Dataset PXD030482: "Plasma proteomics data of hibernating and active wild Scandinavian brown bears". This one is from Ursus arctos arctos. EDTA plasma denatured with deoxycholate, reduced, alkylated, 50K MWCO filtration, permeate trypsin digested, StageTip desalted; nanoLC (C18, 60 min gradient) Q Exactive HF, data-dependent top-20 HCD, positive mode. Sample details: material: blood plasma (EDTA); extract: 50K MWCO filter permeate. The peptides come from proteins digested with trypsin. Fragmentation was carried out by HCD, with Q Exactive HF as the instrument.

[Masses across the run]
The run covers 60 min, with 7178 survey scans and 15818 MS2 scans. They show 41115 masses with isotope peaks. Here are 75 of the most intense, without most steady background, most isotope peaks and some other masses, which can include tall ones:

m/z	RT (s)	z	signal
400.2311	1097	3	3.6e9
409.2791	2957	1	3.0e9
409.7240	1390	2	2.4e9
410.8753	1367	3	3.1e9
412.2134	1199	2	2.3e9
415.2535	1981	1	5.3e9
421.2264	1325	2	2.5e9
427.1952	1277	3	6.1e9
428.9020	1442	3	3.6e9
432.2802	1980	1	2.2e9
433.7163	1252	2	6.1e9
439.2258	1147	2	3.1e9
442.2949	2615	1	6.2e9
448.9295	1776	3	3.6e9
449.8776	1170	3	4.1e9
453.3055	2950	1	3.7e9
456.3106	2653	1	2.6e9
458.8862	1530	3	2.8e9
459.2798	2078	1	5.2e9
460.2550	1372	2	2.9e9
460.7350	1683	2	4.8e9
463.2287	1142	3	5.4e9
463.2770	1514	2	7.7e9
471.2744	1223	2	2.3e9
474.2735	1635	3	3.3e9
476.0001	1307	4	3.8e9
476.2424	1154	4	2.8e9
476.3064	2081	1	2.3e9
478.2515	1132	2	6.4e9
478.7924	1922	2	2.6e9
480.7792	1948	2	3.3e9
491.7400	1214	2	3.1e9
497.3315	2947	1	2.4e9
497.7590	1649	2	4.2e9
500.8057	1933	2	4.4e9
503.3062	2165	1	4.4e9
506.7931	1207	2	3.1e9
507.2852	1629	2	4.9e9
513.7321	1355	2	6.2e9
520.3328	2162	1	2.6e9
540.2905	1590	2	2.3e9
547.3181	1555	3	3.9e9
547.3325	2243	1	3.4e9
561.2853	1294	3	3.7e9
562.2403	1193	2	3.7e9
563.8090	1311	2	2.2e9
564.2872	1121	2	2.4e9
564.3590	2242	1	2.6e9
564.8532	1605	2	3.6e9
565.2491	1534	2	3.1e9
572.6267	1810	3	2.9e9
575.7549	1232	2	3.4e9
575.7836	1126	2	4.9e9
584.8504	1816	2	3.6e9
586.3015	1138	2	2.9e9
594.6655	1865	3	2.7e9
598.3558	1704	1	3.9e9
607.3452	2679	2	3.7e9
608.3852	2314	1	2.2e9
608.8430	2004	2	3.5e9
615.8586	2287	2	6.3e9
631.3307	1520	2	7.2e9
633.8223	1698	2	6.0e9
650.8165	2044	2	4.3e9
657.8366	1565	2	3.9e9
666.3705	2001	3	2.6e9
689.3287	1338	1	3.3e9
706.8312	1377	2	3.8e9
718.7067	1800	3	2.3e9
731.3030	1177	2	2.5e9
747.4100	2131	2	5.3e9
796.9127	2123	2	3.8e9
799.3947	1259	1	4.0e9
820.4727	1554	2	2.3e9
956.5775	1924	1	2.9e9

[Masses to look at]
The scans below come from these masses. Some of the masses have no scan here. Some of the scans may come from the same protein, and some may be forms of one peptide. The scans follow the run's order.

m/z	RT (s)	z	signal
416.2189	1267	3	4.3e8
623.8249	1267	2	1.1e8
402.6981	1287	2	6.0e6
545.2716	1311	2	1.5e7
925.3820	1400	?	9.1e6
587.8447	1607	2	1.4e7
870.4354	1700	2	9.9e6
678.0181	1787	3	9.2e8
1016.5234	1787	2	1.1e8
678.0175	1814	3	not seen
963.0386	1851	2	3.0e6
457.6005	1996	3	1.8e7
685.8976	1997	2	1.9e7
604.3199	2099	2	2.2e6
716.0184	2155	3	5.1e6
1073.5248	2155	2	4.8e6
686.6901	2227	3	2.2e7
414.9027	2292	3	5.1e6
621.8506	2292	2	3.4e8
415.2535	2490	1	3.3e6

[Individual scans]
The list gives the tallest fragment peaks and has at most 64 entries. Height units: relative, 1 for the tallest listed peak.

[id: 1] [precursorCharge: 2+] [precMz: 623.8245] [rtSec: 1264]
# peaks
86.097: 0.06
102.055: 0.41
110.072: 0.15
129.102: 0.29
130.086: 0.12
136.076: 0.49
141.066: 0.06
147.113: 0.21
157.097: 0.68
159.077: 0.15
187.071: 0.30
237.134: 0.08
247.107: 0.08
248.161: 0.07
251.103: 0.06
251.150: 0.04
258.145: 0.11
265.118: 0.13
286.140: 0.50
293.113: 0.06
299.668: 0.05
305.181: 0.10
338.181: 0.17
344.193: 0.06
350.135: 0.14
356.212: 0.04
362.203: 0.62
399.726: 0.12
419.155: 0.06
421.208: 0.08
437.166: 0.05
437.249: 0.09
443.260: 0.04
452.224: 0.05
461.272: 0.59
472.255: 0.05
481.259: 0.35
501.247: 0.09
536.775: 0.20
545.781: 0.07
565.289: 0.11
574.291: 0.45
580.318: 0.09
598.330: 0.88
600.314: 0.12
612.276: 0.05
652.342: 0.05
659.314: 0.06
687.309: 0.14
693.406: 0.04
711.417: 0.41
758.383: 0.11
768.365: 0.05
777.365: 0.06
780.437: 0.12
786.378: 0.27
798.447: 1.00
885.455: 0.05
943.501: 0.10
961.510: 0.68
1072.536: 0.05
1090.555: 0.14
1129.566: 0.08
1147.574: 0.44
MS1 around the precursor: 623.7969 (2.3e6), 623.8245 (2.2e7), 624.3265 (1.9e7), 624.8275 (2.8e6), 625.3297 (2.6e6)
Peptide candidates:
1. VGEYSLHVGGTK: 99%
Source protein: Pentraxin family member (APCS, A0A452RBJ4, Ursus americanus)
Annotation: 86.097: Imm-L/I, 102.055: Imm-E, 110.072: Imm-H, 129.102: a2, 130.086: y1-17, 136.076: Imm-Y, 141.066: internal GT-18, 147.113: y1, 157.097: b2, 159.077: internal GT, 187.071: internal GE, 237.134: internal HV, 248.161: y2, 251.103: internal YS, 251.150: internal LH, 258.145: a3, 265.118: internal EY-28, 286.140: b3, 293.113: internal EY, 299.668: y6^2, 305.181: y3, 338.181: internal SLH, 344.193: y4-18, 350.135: internal GEY, 356.212: y7^2, 362.203: y4, 399.726: y8^2, 437.166: internal GEYS, 437.249: internal SLHV, 443.260: y5-18, 461.272: y5, 472.255: y9-18^2, 481.259: y9^2, 501.247: internal YSLH, 536.775: y10-18^2, 545.781: y10^2, 565.289: y11-18^2, 574.291: y11^2, 580.318: y6-18, 598.330: y6, 693.406: y7-18, 711.417: y7, 758.383: a7, 768.365: b7-18, 780.437: y8-18, 786.378: b7, 798.447: y8, 943.501: y9-18, 961.510: y9, 1072.536: y10-18, 1090.555: y10, 1129.566: y11-18, 1147.574: y11

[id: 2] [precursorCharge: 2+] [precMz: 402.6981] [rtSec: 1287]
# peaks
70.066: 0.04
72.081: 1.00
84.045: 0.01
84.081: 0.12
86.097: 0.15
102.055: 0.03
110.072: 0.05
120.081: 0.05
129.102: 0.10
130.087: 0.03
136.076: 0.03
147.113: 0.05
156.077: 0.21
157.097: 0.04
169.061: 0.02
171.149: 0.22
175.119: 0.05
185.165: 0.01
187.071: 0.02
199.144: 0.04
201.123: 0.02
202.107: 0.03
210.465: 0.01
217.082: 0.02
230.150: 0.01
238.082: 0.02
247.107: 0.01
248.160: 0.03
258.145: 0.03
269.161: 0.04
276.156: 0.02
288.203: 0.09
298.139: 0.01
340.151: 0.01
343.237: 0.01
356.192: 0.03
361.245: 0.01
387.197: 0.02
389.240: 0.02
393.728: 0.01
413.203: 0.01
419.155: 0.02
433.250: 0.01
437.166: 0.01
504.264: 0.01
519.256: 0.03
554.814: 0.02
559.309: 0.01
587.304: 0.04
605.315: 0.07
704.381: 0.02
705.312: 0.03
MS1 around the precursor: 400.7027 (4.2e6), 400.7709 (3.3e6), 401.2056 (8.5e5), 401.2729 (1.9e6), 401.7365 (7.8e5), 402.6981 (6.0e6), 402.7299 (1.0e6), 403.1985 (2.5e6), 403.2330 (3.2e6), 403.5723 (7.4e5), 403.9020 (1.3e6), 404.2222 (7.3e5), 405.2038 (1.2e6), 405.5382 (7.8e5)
Compared with scan 1, this peptide measures about 442.25 Da lighter. Shared peaks include scan 1's b2. Moved by the same mass: that scan's y6 to 156.077 (y1 here), y7 to 269.161 (y2 here), y8 to 356.192 (y3 here), y9 to 519.256 (y4 here).
Peptide candidates:
1. VGEYSLH: 85%
Source protein: Pentraxin family member (APCS, A0A452RBJ4, Ursus americanus)
Annotation: 72.081: Imm-V, 84.045: Imm-E-18, 86.097: Imm-L/I, 102.055: Imm-E, 110.072: Imm-H, 129.102: a2, 136.076: Imm-Y, 156.077: y1, 157.097: b2, 169.061: internal GE-18, 187.071: internal GE, 201.123: internal SL, 258.145: a3, 269.161: y2, 356.192: y3, 437.166: internal GEYS, 519.256: y4

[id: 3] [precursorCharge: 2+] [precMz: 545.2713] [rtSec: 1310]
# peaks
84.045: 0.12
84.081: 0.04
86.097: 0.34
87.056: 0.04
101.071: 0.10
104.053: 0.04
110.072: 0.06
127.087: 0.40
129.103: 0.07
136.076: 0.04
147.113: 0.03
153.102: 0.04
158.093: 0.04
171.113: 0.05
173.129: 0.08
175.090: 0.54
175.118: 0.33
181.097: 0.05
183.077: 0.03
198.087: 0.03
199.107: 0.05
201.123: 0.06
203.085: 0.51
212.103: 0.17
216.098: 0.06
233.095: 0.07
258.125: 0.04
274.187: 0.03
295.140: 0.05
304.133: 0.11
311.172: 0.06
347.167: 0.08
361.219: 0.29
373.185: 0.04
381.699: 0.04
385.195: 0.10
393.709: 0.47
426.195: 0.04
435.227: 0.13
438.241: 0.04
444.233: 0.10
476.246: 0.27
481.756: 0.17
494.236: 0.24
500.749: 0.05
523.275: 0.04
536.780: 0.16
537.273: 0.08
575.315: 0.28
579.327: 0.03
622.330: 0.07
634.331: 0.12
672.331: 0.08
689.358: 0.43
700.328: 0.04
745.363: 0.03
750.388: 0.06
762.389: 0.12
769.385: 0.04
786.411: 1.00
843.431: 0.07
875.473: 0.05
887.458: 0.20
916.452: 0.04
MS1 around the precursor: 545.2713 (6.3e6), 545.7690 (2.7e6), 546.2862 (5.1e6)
Peptide candidates:
1. AMTPNVDSVR: 99%
Source protein: LRRCT domain-containing protein (A0A452QF24, Ursus americanus)
Annotation: 87.056: Imm-N, 104.053: Imm-M, 158.093: y1-17, 171.113: internal TP-28, 175.090: a2, 175.118: y1, 181.097: internal TP-18, 199.107: internal TP, 203.085: b2, 212.103: internal PN, 233.095: internal MT, 274.187: y2, 304.133: b3, 311.172: internal PNV, 361.219: y3, 385.195: y7-17^2, 393.709: y7^2, 426.195: internal PNVD, 435.227: y8-18^2, 444.233: y8^2, 476.246: y4, 500.749: y9-18^2, 575.315: y5, 672.331: y6-17, 689.358: y6, 769.385: y7-17, 786.411: y7, 887.458: y8

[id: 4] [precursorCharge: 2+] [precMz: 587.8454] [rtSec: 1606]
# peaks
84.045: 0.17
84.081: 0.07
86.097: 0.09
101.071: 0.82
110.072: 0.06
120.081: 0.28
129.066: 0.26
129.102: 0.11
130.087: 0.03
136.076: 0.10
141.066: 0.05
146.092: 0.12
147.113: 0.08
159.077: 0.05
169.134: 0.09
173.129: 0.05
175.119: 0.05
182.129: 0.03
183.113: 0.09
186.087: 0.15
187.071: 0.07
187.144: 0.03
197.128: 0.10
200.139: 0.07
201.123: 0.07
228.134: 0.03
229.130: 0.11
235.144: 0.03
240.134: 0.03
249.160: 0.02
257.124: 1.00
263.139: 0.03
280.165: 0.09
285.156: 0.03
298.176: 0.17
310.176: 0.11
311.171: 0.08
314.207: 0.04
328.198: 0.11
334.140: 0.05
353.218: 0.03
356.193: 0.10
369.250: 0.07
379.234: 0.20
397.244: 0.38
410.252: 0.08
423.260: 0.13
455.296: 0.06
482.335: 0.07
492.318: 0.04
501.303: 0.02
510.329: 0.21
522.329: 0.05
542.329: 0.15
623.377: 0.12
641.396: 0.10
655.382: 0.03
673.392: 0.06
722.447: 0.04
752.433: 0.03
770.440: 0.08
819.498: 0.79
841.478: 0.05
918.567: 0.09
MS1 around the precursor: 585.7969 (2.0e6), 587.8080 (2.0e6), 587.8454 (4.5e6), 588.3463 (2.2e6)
Peptide candidates:
1. AGQVPVTVIYK: 99%
Source protein: Immunoglobulin V-set domain-containing protein (A0A452QCG7, Ursus americanus)
Annotation: 84.045: Imm-Q-17, 84.081: Imm-K-17, 86.097: Imm-L/I, 101.071: a2, 129.066: b2, 129.102: y1-18, 130.087: y1-17, 136.076: Imm-Y, 147.113: y1, 169.134: internal VP-28, 173.129: internal VT-28, 183.113: internal VT-18, 186.087: internal GQ, 197.128: internal VP, 200.139: internal QV-28, 201.123: internal VT, 228.134: internal QV, 229.130: a3, 257.124: b3, 280.165: internal PVT-18, 285.156: internal GQV, 298.176: internal PVT, 310.176: y2, 314.207: internal TVI, 328.198: a4, 356.193: b4, 397.244: internal VPVT, 410.252: y7^2, 423.260: y3, 510.329: internal PVTVI, 522.329: y4, 623.377: y5, 673.392: internal PVTVIY, 722.447: y6, 752.433: b8, 819.498: y7, 918.567: y8

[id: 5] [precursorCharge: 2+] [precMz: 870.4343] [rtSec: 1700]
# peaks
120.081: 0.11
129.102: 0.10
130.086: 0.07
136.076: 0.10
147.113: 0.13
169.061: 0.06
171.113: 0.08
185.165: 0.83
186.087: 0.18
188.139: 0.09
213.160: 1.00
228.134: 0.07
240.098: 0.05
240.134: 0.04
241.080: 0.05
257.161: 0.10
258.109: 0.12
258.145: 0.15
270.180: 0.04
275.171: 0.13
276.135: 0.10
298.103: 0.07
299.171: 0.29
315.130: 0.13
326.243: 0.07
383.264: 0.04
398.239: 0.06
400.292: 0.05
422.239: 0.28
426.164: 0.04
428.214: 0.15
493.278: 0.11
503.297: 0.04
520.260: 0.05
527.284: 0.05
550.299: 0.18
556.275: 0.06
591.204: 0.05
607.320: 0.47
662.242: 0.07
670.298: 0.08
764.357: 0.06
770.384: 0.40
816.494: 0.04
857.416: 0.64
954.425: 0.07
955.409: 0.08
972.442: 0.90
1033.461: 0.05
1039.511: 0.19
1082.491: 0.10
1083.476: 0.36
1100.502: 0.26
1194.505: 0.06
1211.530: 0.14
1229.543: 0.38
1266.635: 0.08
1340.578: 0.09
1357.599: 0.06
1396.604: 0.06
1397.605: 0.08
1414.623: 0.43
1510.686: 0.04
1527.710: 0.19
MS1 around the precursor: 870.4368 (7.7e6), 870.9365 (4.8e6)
Peptide candidates:
1. IVLGQEQDSYGGAFQK: 99%
Source protein: Pentraxin family member (APCS, A0A452RBJ4, Ursus americanus)
Annotation: 120.081: Imm-F, 129.102: y1-18, 130.086: y1-17, 136.076: Imm-Y, 147.113: y1, 171.113: internal LG, 185.165: a2, 186.087: internal GQ, 213.160: b2, 240.098: internal QE-18, 257.161: y2-18, 258.109: internal QE, 258.145: y2-17, 270.180: internal VLG, 275.171: y2, 276.135: internal FQ, 299.171: internal LGQ, 315.130: internal GQE, 326.243: b3, 383.264: b4, 398.239: internal VLGQ, 422.239: y3, 428.214: internal LGQE, 493.278: y4, 550.299: y5, 607.320: y6, 670.298: y12-18^2, 764.357: y14^2, 770.384: y7, 857.416: y8, 954.425: y9-18, 955.409: y9-17, 972.442: y9, 1082.491: y10-18, 1083.476: y10-17, 1100.502: y10, 1211.530: y11-18, 1229.543: y11, 1340.578: y12-17, 1357.599: y12, 1396.604: y13-18, 1397.605: y13-17, 1414.623: y13, 1510.686: y14-17, 1527.710: y14

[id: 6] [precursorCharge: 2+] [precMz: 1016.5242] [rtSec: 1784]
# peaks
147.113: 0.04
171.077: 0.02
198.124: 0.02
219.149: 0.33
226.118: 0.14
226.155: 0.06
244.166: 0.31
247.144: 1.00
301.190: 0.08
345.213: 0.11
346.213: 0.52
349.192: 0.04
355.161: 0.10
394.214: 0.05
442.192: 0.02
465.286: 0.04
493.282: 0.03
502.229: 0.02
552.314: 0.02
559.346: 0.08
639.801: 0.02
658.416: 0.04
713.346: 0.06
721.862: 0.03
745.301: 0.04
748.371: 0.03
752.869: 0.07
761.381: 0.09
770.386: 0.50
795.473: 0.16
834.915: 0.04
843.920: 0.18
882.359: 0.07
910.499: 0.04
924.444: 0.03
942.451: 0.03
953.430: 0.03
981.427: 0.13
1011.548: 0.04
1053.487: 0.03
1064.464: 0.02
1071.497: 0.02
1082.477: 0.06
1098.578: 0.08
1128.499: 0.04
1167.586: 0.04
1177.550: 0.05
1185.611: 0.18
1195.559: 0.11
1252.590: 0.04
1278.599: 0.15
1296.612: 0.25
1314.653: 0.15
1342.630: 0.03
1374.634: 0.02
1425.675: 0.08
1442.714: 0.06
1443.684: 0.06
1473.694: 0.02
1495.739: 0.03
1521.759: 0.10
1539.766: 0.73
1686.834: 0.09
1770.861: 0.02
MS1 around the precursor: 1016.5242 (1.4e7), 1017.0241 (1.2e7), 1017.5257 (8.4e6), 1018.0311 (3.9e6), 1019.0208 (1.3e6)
Peptide candidates:
1. VFVFPQESSTDHVTLTPK: 99%
Source protein: Pentraxin family member (APCS, A0A452RBJ4, Ursus americanus)
Annotation: 147.113: y1, 198.124: internal PQ-28, 219.149: a2, 226.118: internal PQ, 226.155: y2-18, 244.166: y2, 247.144: b2, 345.213: y3, 346.213: b3, 355.161: internal PQE, 394.214: internal FVF, 442.192: internal PQES, 465.286: a4, 493.282: b4, 502.229: internal FPQE, 559.346: y5, 658.416: y6, 713.346: y13-17^2, 721.862: y13^2, 761.381: y14-18^2, 770.386: y14^2, 795.473: y7, 834.915: y15-18^2, 843.920: y15^2, 910.499: y8, 1011.548: y9, 1098.578: y10, 1185.611: y11, 1314.653: y12, 1374.634: b12, 1425.675: y13-17, 1442.714: y13, 1473.694: b13, 1521.759: y14-18, 1539.766: y14, 1686.834: y15, 1770.861: b16-18

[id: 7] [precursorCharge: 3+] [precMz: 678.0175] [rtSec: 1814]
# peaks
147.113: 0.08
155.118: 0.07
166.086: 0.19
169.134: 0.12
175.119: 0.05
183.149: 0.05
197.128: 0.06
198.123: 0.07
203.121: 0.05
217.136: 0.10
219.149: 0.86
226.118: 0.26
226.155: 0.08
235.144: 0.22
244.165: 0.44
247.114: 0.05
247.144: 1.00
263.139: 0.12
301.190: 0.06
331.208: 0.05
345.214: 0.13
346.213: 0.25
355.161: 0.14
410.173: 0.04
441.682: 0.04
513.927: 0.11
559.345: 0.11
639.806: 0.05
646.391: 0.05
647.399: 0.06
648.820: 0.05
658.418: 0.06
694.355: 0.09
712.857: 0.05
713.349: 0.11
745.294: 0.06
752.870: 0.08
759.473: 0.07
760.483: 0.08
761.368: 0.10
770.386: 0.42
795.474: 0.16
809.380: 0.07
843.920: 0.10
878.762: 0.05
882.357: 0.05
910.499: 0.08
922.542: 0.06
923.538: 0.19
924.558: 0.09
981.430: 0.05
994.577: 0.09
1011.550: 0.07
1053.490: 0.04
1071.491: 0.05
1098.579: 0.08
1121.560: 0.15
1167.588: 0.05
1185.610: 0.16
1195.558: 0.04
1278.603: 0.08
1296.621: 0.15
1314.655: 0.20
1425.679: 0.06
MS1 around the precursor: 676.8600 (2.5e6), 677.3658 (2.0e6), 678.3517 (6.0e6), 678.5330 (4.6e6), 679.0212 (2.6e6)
Same neutral mass as scan 6, in a different charge state. The peaks in common include that scan's y7, y8, y9, y10, y11, y12, y14^2 and y15^2.
Peptide candidates:
1. VFVFPQESSTDHVTLTPK: 99%
Source protein: Pentraxin family member (APCS, A0A452RBJ4, Ursus americanus)
Annotation: 147.113: y1, 198.123: internal PQ-28, 219.149: a2, 226.118: internal PQ, 226.155: y2-18, 244.165: y2, 247.144: b2, 345.214: y3, 346.213: b3, 355.161: internal PQE, 559.345: y5, 648.820: y12-18^2, 658.418: y6, 712.857: y13-18^2, 713.349: y13-17^2, 770.386: y14^2, 795.474: y7, 843.920: y15^2, 910.499: y8, 1011.550: y9, 1098.579: y10, 1185.610: y11, 1314.655: y12, 1425.679: y13-17

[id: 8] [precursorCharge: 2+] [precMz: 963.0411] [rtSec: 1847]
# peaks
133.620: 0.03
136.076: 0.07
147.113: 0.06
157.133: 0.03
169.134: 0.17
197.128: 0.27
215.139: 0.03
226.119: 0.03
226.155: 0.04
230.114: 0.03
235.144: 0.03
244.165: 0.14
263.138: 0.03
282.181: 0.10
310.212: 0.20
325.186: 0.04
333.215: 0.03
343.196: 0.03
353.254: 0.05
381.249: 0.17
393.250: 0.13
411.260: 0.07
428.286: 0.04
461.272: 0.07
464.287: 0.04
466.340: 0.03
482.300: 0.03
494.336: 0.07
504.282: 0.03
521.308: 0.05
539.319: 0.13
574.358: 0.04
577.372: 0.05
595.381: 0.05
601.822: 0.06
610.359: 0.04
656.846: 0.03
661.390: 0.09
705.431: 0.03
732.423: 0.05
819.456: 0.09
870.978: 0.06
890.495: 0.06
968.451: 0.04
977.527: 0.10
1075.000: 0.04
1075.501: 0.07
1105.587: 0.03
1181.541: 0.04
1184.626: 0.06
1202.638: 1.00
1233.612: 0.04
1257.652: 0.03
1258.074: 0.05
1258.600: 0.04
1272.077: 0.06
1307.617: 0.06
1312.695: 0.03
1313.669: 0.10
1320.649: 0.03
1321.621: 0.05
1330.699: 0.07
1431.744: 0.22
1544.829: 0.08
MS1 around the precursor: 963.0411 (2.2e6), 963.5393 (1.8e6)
Peptide candidates:
1. ALPVLTQPQSASASLGASVK: 99%
Source protein: Ig-like domain-containing protein (A0A452RJU0, Ursus americanus)
Annotation: 147.113: y1, 157.133: a2, 169.134: internal PV-28, 197.128: internal PV, 215.139: internal LT, 226.119: internal QP, 230.114: internal TQ, 282.181: b3, 310.212: internal LPV, 325.186: internal LTQ-18, 333.215: y3, 343.196: internal LTQ, 353.254: a4, 381.249: b4, 411.260: internal PVLT, 461.272: y5, 466.340: a5, 494.336: b5, 539.319: internal PVLTQ, 574.358: y6, 577.372: b6-18, 595.381: b6, 601.822: y13^2, 656.846: y14-18^2, 661.390: y7, 705.431: b7-18, 732.423: y8, 819.456: y9, 870.978: y18^2, 890.495: y10, 977.527: y11, 1105.587: y12, 1184.626: y13-18, 1202.638: y13, 1312.695: y14-18, 1313.669: y14-17, 1330.699: y14, 1431.744: y15, 1544.829: y16

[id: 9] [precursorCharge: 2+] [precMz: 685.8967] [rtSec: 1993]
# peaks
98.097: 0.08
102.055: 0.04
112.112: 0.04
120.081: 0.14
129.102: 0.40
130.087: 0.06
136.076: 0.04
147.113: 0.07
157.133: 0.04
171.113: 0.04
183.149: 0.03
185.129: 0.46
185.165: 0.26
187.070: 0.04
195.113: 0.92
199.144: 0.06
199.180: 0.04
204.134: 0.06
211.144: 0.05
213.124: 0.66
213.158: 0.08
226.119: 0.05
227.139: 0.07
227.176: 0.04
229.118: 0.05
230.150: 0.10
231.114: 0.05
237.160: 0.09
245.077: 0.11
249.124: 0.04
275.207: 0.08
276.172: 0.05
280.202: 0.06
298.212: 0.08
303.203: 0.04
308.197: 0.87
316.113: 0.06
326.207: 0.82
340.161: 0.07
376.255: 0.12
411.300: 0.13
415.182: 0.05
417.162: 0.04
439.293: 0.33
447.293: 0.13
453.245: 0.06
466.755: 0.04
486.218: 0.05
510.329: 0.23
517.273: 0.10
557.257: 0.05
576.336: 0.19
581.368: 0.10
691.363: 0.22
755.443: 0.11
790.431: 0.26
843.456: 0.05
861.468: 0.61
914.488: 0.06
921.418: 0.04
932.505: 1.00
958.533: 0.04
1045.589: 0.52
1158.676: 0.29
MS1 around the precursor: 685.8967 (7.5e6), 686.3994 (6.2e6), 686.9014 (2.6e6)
Peptide candidates:
1. (+26.02)-VSLLAAVDEATKK: 90%
Source protein: Apolipoprotein A-I (APOA1, A0A452S0P0, Ursus americanus)
Annotation: 98.097: a1, 102.055: Imm-E, 129.102: y1-18, 130.087: y1-17, 147.113: y1, 171.113: internal AV, 185.129: a2, 195.113: b2-18, 199.180: internal LL-28, 213.124: b2, 227.176: internal LL, 230.150: internal TK, 245.077: internal DE, 275.207: y2, 298.212: a3, 308.197: b3-18, 316.113: internal DEA, 326.207: b3, 376.255: y3, 411.300: a4, 415.182: internal AVDE, 417.162: internal DEAT, 439.293: b4, 447.293: y4, 466.755: y9^2, 510.329: b5, 576.336: y5, 581.368: b6, 691.363: y6, 790.431: y7, 843.456: y8-18, 861.468: y8, 914.488: y9-18, 932.505: y9, 1045.589: y10, 1158.676: y11

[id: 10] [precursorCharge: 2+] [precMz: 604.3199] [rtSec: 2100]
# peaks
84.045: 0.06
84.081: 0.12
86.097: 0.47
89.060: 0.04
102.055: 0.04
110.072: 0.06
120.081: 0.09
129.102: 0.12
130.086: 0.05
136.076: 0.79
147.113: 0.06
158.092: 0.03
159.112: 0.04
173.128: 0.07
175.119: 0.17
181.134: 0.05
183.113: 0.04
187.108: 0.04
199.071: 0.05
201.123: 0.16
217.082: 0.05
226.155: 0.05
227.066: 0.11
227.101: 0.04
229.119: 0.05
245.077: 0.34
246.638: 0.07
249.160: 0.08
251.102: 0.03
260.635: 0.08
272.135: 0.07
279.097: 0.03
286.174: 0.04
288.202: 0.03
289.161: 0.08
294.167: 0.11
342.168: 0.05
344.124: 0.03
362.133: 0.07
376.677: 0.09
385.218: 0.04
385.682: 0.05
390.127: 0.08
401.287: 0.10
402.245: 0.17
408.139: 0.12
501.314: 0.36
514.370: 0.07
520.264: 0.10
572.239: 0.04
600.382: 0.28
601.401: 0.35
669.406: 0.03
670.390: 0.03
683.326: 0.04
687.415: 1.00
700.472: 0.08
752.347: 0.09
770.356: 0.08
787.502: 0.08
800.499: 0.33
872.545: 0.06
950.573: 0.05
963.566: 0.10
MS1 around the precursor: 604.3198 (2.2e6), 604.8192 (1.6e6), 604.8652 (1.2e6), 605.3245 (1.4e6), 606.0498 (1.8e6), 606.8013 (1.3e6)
Peptide candidates: no reliable match

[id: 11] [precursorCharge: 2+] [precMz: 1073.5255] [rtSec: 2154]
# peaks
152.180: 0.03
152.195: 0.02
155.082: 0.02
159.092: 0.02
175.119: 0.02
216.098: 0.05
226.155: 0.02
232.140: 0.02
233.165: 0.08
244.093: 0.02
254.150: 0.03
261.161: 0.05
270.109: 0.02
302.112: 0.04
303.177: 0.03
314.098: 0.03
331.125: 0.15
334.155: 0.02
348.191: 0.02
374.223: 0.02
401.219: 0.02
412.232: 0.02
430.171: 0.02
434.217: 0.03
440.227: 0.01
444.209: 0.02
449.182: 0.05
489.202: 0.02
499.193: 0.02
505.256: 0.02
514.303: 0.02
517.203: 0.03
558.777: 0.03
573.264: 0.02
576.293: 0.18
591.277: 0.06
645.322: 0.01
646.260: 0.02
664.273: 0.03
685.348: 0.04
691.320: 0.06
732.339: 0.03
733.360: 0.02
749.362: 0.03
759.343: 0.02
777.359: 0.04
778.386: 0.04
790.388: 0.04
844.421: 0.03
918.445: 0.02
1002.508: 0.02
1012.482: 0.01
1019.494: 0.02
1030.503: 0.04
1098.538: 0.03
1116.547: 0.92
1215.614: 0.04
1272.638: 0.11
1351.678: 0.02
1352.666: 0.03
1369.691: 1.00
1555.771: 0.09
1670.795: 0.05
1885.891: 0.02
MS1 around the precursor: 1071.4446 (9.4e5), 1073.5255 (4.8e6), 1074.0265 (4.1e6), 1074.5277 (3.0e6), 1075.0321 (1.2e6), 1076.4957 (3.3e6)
Peptide candidates:
1. FISQDWPGVPTQVDAAMAGR: 99%
Source protein: Vitronectin (VTN, A0A384CFD0, Ursus maritimus)
Annotation: 155.082: internal PG, 159.092: Imm-W, 175.119: y1, 216.098: internal SQ, 232.140: y2, 233.165: a2, 244.093: internal QD, 254.150: internal PGV, 261.161: b2, 302.112: internal DW, 303.177: y3, 331.125: internal SQD, 348.191: b3, 430.171: internal QDW, 434.217: y4, 440.227: internal WPGV, 444.209: internal ISQD, 505.256: y5, 517.203: internal SQDW, 558.777: y11^2, 573.264: b5-18, 576.293: y6, 591.277: b5, 685.348: y14^2, 691.320: y7, 749.362: a6, 759.343: b6-18, 777.359: b6, 778.386: y15^2, 790.388: y8, 918.445: y9, 1002.508: a9, 1012.482: b9-18, 1019.494: y10, 1030.503: b9, 1098.538: y11-18, 1116.547: y11, 1215.614: y12, 1272.638: y13, 1351.678: y14-18, 1352.666: y14-17, 1369.691: y14, 1555.771: y15, 1670.795: y16, 1885.891: y18

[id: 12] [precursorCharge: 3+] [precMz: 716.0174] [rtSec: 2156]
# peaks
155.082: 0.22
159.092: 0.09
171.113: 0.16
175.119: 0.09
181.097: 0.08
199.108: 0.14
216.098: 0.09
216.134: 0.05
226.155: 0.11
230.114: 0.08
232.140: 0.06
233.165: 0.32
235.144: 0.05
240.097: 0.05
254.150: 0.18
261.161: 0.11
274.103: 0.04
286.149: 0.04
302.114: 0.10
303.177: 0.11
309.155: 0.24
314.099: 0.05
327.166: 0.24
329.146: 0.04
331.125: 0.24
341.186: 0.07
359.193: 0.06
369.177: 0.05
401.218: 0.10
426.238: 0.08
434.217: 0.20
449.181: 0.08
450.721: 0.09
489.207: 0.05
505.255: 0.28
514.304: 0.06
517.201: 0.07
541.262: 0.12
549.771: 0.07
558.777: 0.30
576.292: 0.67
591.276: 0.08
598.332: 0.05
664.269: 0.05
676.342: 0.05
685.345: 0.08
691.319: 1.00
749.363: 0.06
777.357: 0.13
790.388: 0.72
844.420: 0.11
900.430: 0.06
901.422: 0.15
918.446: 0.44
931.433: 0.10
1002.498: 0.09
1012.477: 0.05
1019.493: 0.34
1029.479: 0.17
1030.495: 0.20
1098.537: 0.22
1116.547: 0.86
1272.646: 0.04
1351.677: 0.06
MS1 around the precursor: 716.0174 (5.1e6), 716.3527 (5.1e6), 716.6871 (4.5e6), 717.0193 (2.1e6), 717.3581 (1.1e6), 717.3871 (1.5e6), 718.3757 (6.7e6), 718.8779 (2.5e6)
The same neutral mass as scan 11, in a different charge state and at about the same time. Shared peaks include that scan's y7, y8, y9, y10, y11, y11^2, y13 and y14^2.
Peptide candidates:
1. FISQDWPGVPTQVDAAMAGR: 99%
Source protein: Vitronectin (VTN, A0A384CFD0, Ursus maritimus)
Annotation: 155.082: internal PG, 159.092: Imm-W, 171.113: internal PT-28, 175.119: y1, 181.097: internal PT-18, 199.108: internal PT, 216.098: internal SQ, 230.114: internal TQ, 232.140: y2, 233.165: a2, 254.150: internal PGV, 261.161: b2, 286.149: y3-17, 302.114: internal DW, 303.177: y3, 309.155: internal PTQ-18, 327.166: internal PTQ, 331.125: internal SQD, 426.238: internal VPTQ, 434.217: y4, 450.721: y9-18^2, 505.255: y5, 517.201: internal SQDW, 541.262: internal PTQVD, 549.771: y11-18^2, 558.777: y11^2, 576.292: y6, 591.276: b5, 676.342: y14-18^2, 685.345: y14^2, 691.319: y7, 749.363: a6, 777.357: b6, 790.388: y8, 900.430: y9-18, 901.422: y9-17, 918.446: y9, 931.433: b8, 1002.498: a9, 1019.493: y10, 1030.495: b9, 1098.537: y11-18, 1116.547: y11, 1272.646: y13, 1351.677: y14-18

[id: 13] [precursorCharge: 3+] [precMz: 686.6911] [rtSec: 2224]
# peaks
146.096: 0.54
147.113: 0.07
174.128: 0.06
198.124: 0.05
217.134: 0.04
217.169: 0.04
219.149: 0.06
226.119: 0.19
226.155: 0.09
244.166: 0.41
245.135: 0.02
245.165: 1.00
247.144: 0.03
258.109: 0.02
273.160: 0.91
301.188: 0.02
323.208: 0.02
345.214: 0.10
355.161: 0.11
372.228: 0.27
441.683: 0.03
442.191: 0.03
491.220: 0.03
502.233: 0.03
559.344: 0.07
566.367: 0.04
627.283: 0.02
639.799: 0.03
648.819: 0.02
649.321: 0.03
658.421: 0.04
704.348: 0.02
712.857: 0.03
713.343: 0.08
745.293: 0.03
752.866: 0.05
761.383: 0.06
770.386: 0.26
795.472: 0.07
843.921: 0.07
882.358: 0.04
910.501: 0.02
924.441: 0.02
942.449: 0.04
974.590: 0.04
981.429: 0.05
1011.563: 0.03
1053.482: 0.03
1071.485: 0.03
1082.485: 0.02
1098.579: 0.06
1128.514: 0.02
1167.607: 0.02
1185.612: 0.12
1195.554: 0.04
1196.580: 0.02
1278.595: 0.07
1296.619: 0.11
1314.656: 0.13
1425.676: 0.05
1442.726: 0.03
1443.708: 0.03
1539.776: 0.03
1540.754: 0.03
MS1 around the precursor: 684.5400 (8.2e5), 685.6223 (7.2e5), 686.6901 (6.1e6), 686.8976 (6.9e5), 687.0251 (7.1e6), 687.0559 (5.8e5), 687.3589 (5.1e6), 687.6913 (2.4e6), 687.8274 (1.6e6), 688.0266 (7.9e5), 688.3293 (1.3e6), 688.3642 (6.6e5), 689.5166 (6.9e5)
Compared with scan 6, this peptide measures about 26.02 Da heavier. The peaks in common include that scan's y8, y10, y11, y12, y13, y14, y14^2 and y15^2. Moved by the same mass: scan 6's b2 to 273.160, b3 to 372.228.
Peptide candidates:
1. (+26.02)-VFVFPQESSTDHVTLTPK: 90%
Source protein: Pentraxin family member (APCS, A0A452RBJ4, Ursus americanus)
Annotation: 147.113: y1, 198.124: internal PQ-28, 219.149: internal FV-28, 226.119: internal PQ, 226.155: y2-18, 244.166: y2, 245.165: a2, 247.144: internal FV, 258.109: internal QE, 273.160: b2, 345.214: y3, 355.161: internal PQE, 372.228: b3, 442.191: internal PQES, 502.233: internal FPQE, 559.344: y5, 649.321: y12-17^2, 712.857: y13-18^2, 713.343: y13-17^2, 761.383: y14-18^2, 770.386: y14^2, 795.472: y7, 843.921: y15^2, 910.501: y8, 1098.579: y10, 1167.607: y11-18, 1185.612: y11, 1314.656: y12, 1425.676: y13-17, 1442.726: y13, 1539.776: y14

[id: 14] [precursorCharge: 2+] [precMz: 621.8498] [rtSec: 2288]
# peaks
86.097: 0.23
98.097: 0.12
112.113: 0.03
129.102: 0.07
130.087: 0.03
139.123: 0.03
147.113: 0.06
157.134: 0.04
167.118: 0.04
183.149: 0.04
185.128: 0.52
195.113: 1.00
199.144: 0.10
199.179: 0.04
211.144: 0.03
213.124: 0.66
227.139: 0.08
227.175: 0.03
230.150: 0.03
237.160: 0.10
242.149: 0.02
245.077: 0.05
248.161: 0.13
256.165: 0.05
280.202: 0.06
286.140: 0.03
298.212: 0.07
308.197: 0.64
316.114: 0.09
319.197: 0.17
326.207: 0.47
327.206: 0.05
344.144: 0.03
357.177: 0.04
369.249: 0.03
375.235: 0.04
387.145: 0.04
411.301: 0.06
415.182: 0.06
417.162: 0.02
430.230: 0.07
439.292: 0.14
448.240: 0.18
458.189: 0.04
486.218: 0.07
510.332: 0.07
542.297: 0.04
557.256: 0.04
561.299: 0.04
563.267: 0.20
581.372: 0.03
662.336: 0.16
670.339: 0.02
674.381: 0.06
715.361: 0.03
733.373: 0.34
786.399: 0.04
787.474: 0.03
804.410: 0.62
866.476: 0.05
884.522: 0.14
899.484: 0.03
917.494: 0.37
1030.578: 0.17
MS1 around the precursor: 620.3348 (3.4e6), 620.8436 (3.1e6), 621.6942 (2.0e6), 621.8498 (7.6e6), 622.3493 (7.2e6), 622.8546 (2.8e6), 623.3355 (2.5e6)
Relative to scan 9, the neutral mass is about 128.09 Da lighter. Shared peaks include that scan's b2, b3, b4, b5 and y1. Shifted by that mass: scan 9's y3 to 248.161 (y2 here), y4 to 319.197 (y3 here), y5 to 448.240 (y4 here), y6 to 563.267 (y5 here), y7 to 662.336 (y6 here).
Peptide candidates:
1. (+26.02)-VSLLAAVDEATK: 90%
Source protein: Apolipoprotein A-I (APOA1, A0A452S0P0, Ursus americanus)
Annotation: 86.097: Imm-L/I, 98.097: a1, 129.102: y1-18, 130.087: y1-17, 147.113: y1, 185.128: a2, 195.113: b2-18, 199.179: internal LL-28, 213.124: b2, 227.175: internal LL, 230.150: y2-18, 242.149: internal AAV, 245.077: internal DE, 248.161: y2, 256.165: internal LAA, 286.140: internal AVD, 298.212: a3, 308.197: b3-18, 316.114: internal DEA, 319.197: y3, 326.207: b3, 344.144: internal VDE, 357.177: internal AAVD, 369.249: internal LLAA, 415.182: internal AVDE, 417.162: internal DEAT, 430.230: y4-18, 439.292: b4, 448.240: y4, 510.332: b5, 563.267: y5, 662.336: y6, 715.361: y7-18, 733.373: y7, 786.399: y8-18, 804.410: y8, 899.484: y9-18, 917.494: y9, 1030.578: y10

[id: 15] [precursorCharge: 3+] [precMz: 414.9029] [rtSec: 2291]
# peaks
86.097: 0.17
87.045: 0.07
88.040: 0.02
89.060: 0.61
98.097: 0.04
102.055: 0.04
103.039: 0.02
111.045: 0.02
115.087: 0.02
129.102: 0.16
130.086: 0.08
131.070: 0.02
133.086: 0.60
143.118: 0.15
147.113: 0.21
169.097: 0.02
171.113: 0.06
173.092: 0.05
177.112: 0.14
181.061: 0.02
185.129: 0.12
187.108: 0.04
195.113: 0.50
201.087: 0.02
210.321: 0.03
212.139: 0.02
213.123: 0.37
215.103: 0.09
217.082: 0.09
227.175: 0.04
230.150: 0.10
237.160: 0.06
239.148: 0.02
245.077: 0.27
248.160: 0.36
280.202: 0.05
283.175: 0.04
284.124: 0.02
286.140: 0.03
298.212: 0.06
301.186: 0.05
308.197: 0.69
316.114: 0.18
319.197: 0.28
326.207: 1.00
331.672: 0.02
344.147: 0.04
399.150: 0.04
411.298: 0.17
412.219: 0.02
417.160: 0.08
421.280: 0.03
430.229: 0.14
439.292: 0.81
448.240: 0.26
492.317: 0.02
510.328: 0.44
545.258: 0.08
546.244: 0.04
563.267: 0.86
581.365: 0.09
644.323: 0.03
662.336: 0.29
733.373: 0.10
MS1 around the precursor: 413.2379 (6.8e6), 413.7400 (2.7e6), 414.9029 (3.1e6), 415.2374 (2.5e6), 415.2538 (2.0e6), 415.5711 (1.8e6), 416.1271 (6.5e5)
The same neutral mass as scan 14, at another charge and at about the same time. Recurring here: scan 14's b5, y1, y2, y3, y4, y5, y6 and y7.
Peptide candidates:
1. (+26.02)-VSLLAAVDEATK: 90%
Source protein: Apolipoprotein A-I (APOA1, A0A452S0P0, Ursus americanus)
Annotation: 86.097: Imm-L/I, 88.040: Imm-D, 98.097: a1, 102.055: Imm-E, 129.102: y1-18, 130.086: y1-17, 143.118: internal AV-28, 147.113: y1, 171.113: internal AV, 173.092: internal AT, 185.129: a2, 187.108: internal VD-28, 195.113: b2-18, 201.087: internal EA, 213.123: b2, 215.103: internal VD, 217.082: internal DE-28, 227.175: internal LL, 230.150: y2-18, 245.077: internal DE, 248.160: y2, 286.140: internal AVD, 298.212: a3, 301.186: y3-18, 308.197: b3-18, 316.114: internal DEA, 319.197: y3, 326.207: b3, 331.672: y6^2, 344.147: internal VDE, 411.298: a4, 417.160: internal DEAT, 421.280: b4-18, 430.229: y4-18, 439.292: b4, 448.240: y4, 492.317: b5-18, 510.328: b5, 545.258: y5-18, 546.244: y5-17, 563.267: y5, 581.365: b6, 644.323: y6-18, 662.336: y6, 733.373: y7

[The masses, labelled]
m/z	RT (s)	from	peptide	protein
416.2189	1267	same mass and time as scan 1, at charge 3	VGEYSLHVGGTK	APCS
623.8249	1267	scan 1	VGEYSLHVGGTK	APCS
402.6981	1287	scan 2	VGEYSLH	APCS
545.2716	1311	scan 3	AMTPNVDSVR	LRRCT domain-containing protein (A0A452QF24)
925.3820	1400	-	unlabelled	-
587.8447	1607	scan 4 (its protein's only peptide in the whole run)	AGQVPVTVIYK	Immunoglobulin V-set domain-containing protein (A0A452QCG7) (rests on one peptide)
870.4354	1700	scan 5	IVLGQEQDSYGGAFQK	APCS
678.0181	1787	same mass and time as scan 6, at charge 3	VFVFPQESSTDHVTLTPK	APCS
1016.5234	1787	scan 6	VFVFPQESSTDHVTLTPK	APCS
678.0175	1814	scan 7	VFVFPQESSTDHVTLTPK	APCS
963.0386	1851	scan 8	ALPVLTQPQSASASLGASVK	Ig-like domain-containing protein (A0A452RJU0)
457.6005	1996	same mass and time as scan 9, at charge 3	(+26.02)-VSLLAAVDEATKK	APOA1
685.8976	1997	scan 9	(+26.02)-VSLLAAVDEATKK	APOA1
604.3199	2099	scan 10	unlabelled	-
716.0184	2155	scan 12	FISQDWPGVPTQVDAAMAGR	VTN
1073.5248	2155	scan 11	FISQDWPGVPTQVDAAMAGR	VTN
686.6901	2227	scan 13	(+26.02)-VFVFPQESSTDHVTLTPK	APCS
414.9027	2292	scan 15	(+26.02)-VSLLAAVDEATK	APOA1
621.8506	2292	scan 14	(+26.02)-VSLLAAVDEATK	APOA1
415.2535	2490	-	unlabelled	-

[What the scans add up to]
- Scans 1, 2, 5, 6, 7 and 13: 4 peptides of Pentraxin family member (APCS, A0A452RBJ4, Ursus americanus). These scans cover residues 27-44, 87-98 and 150-165 of its 224 residues.
- Scans 9, 14 and 15: 2 peptides of Apolipoprotein A-I (APOA1, A0A452S0P0, Ursus americanus). These scans cover residues 250-262 of its 266 residues.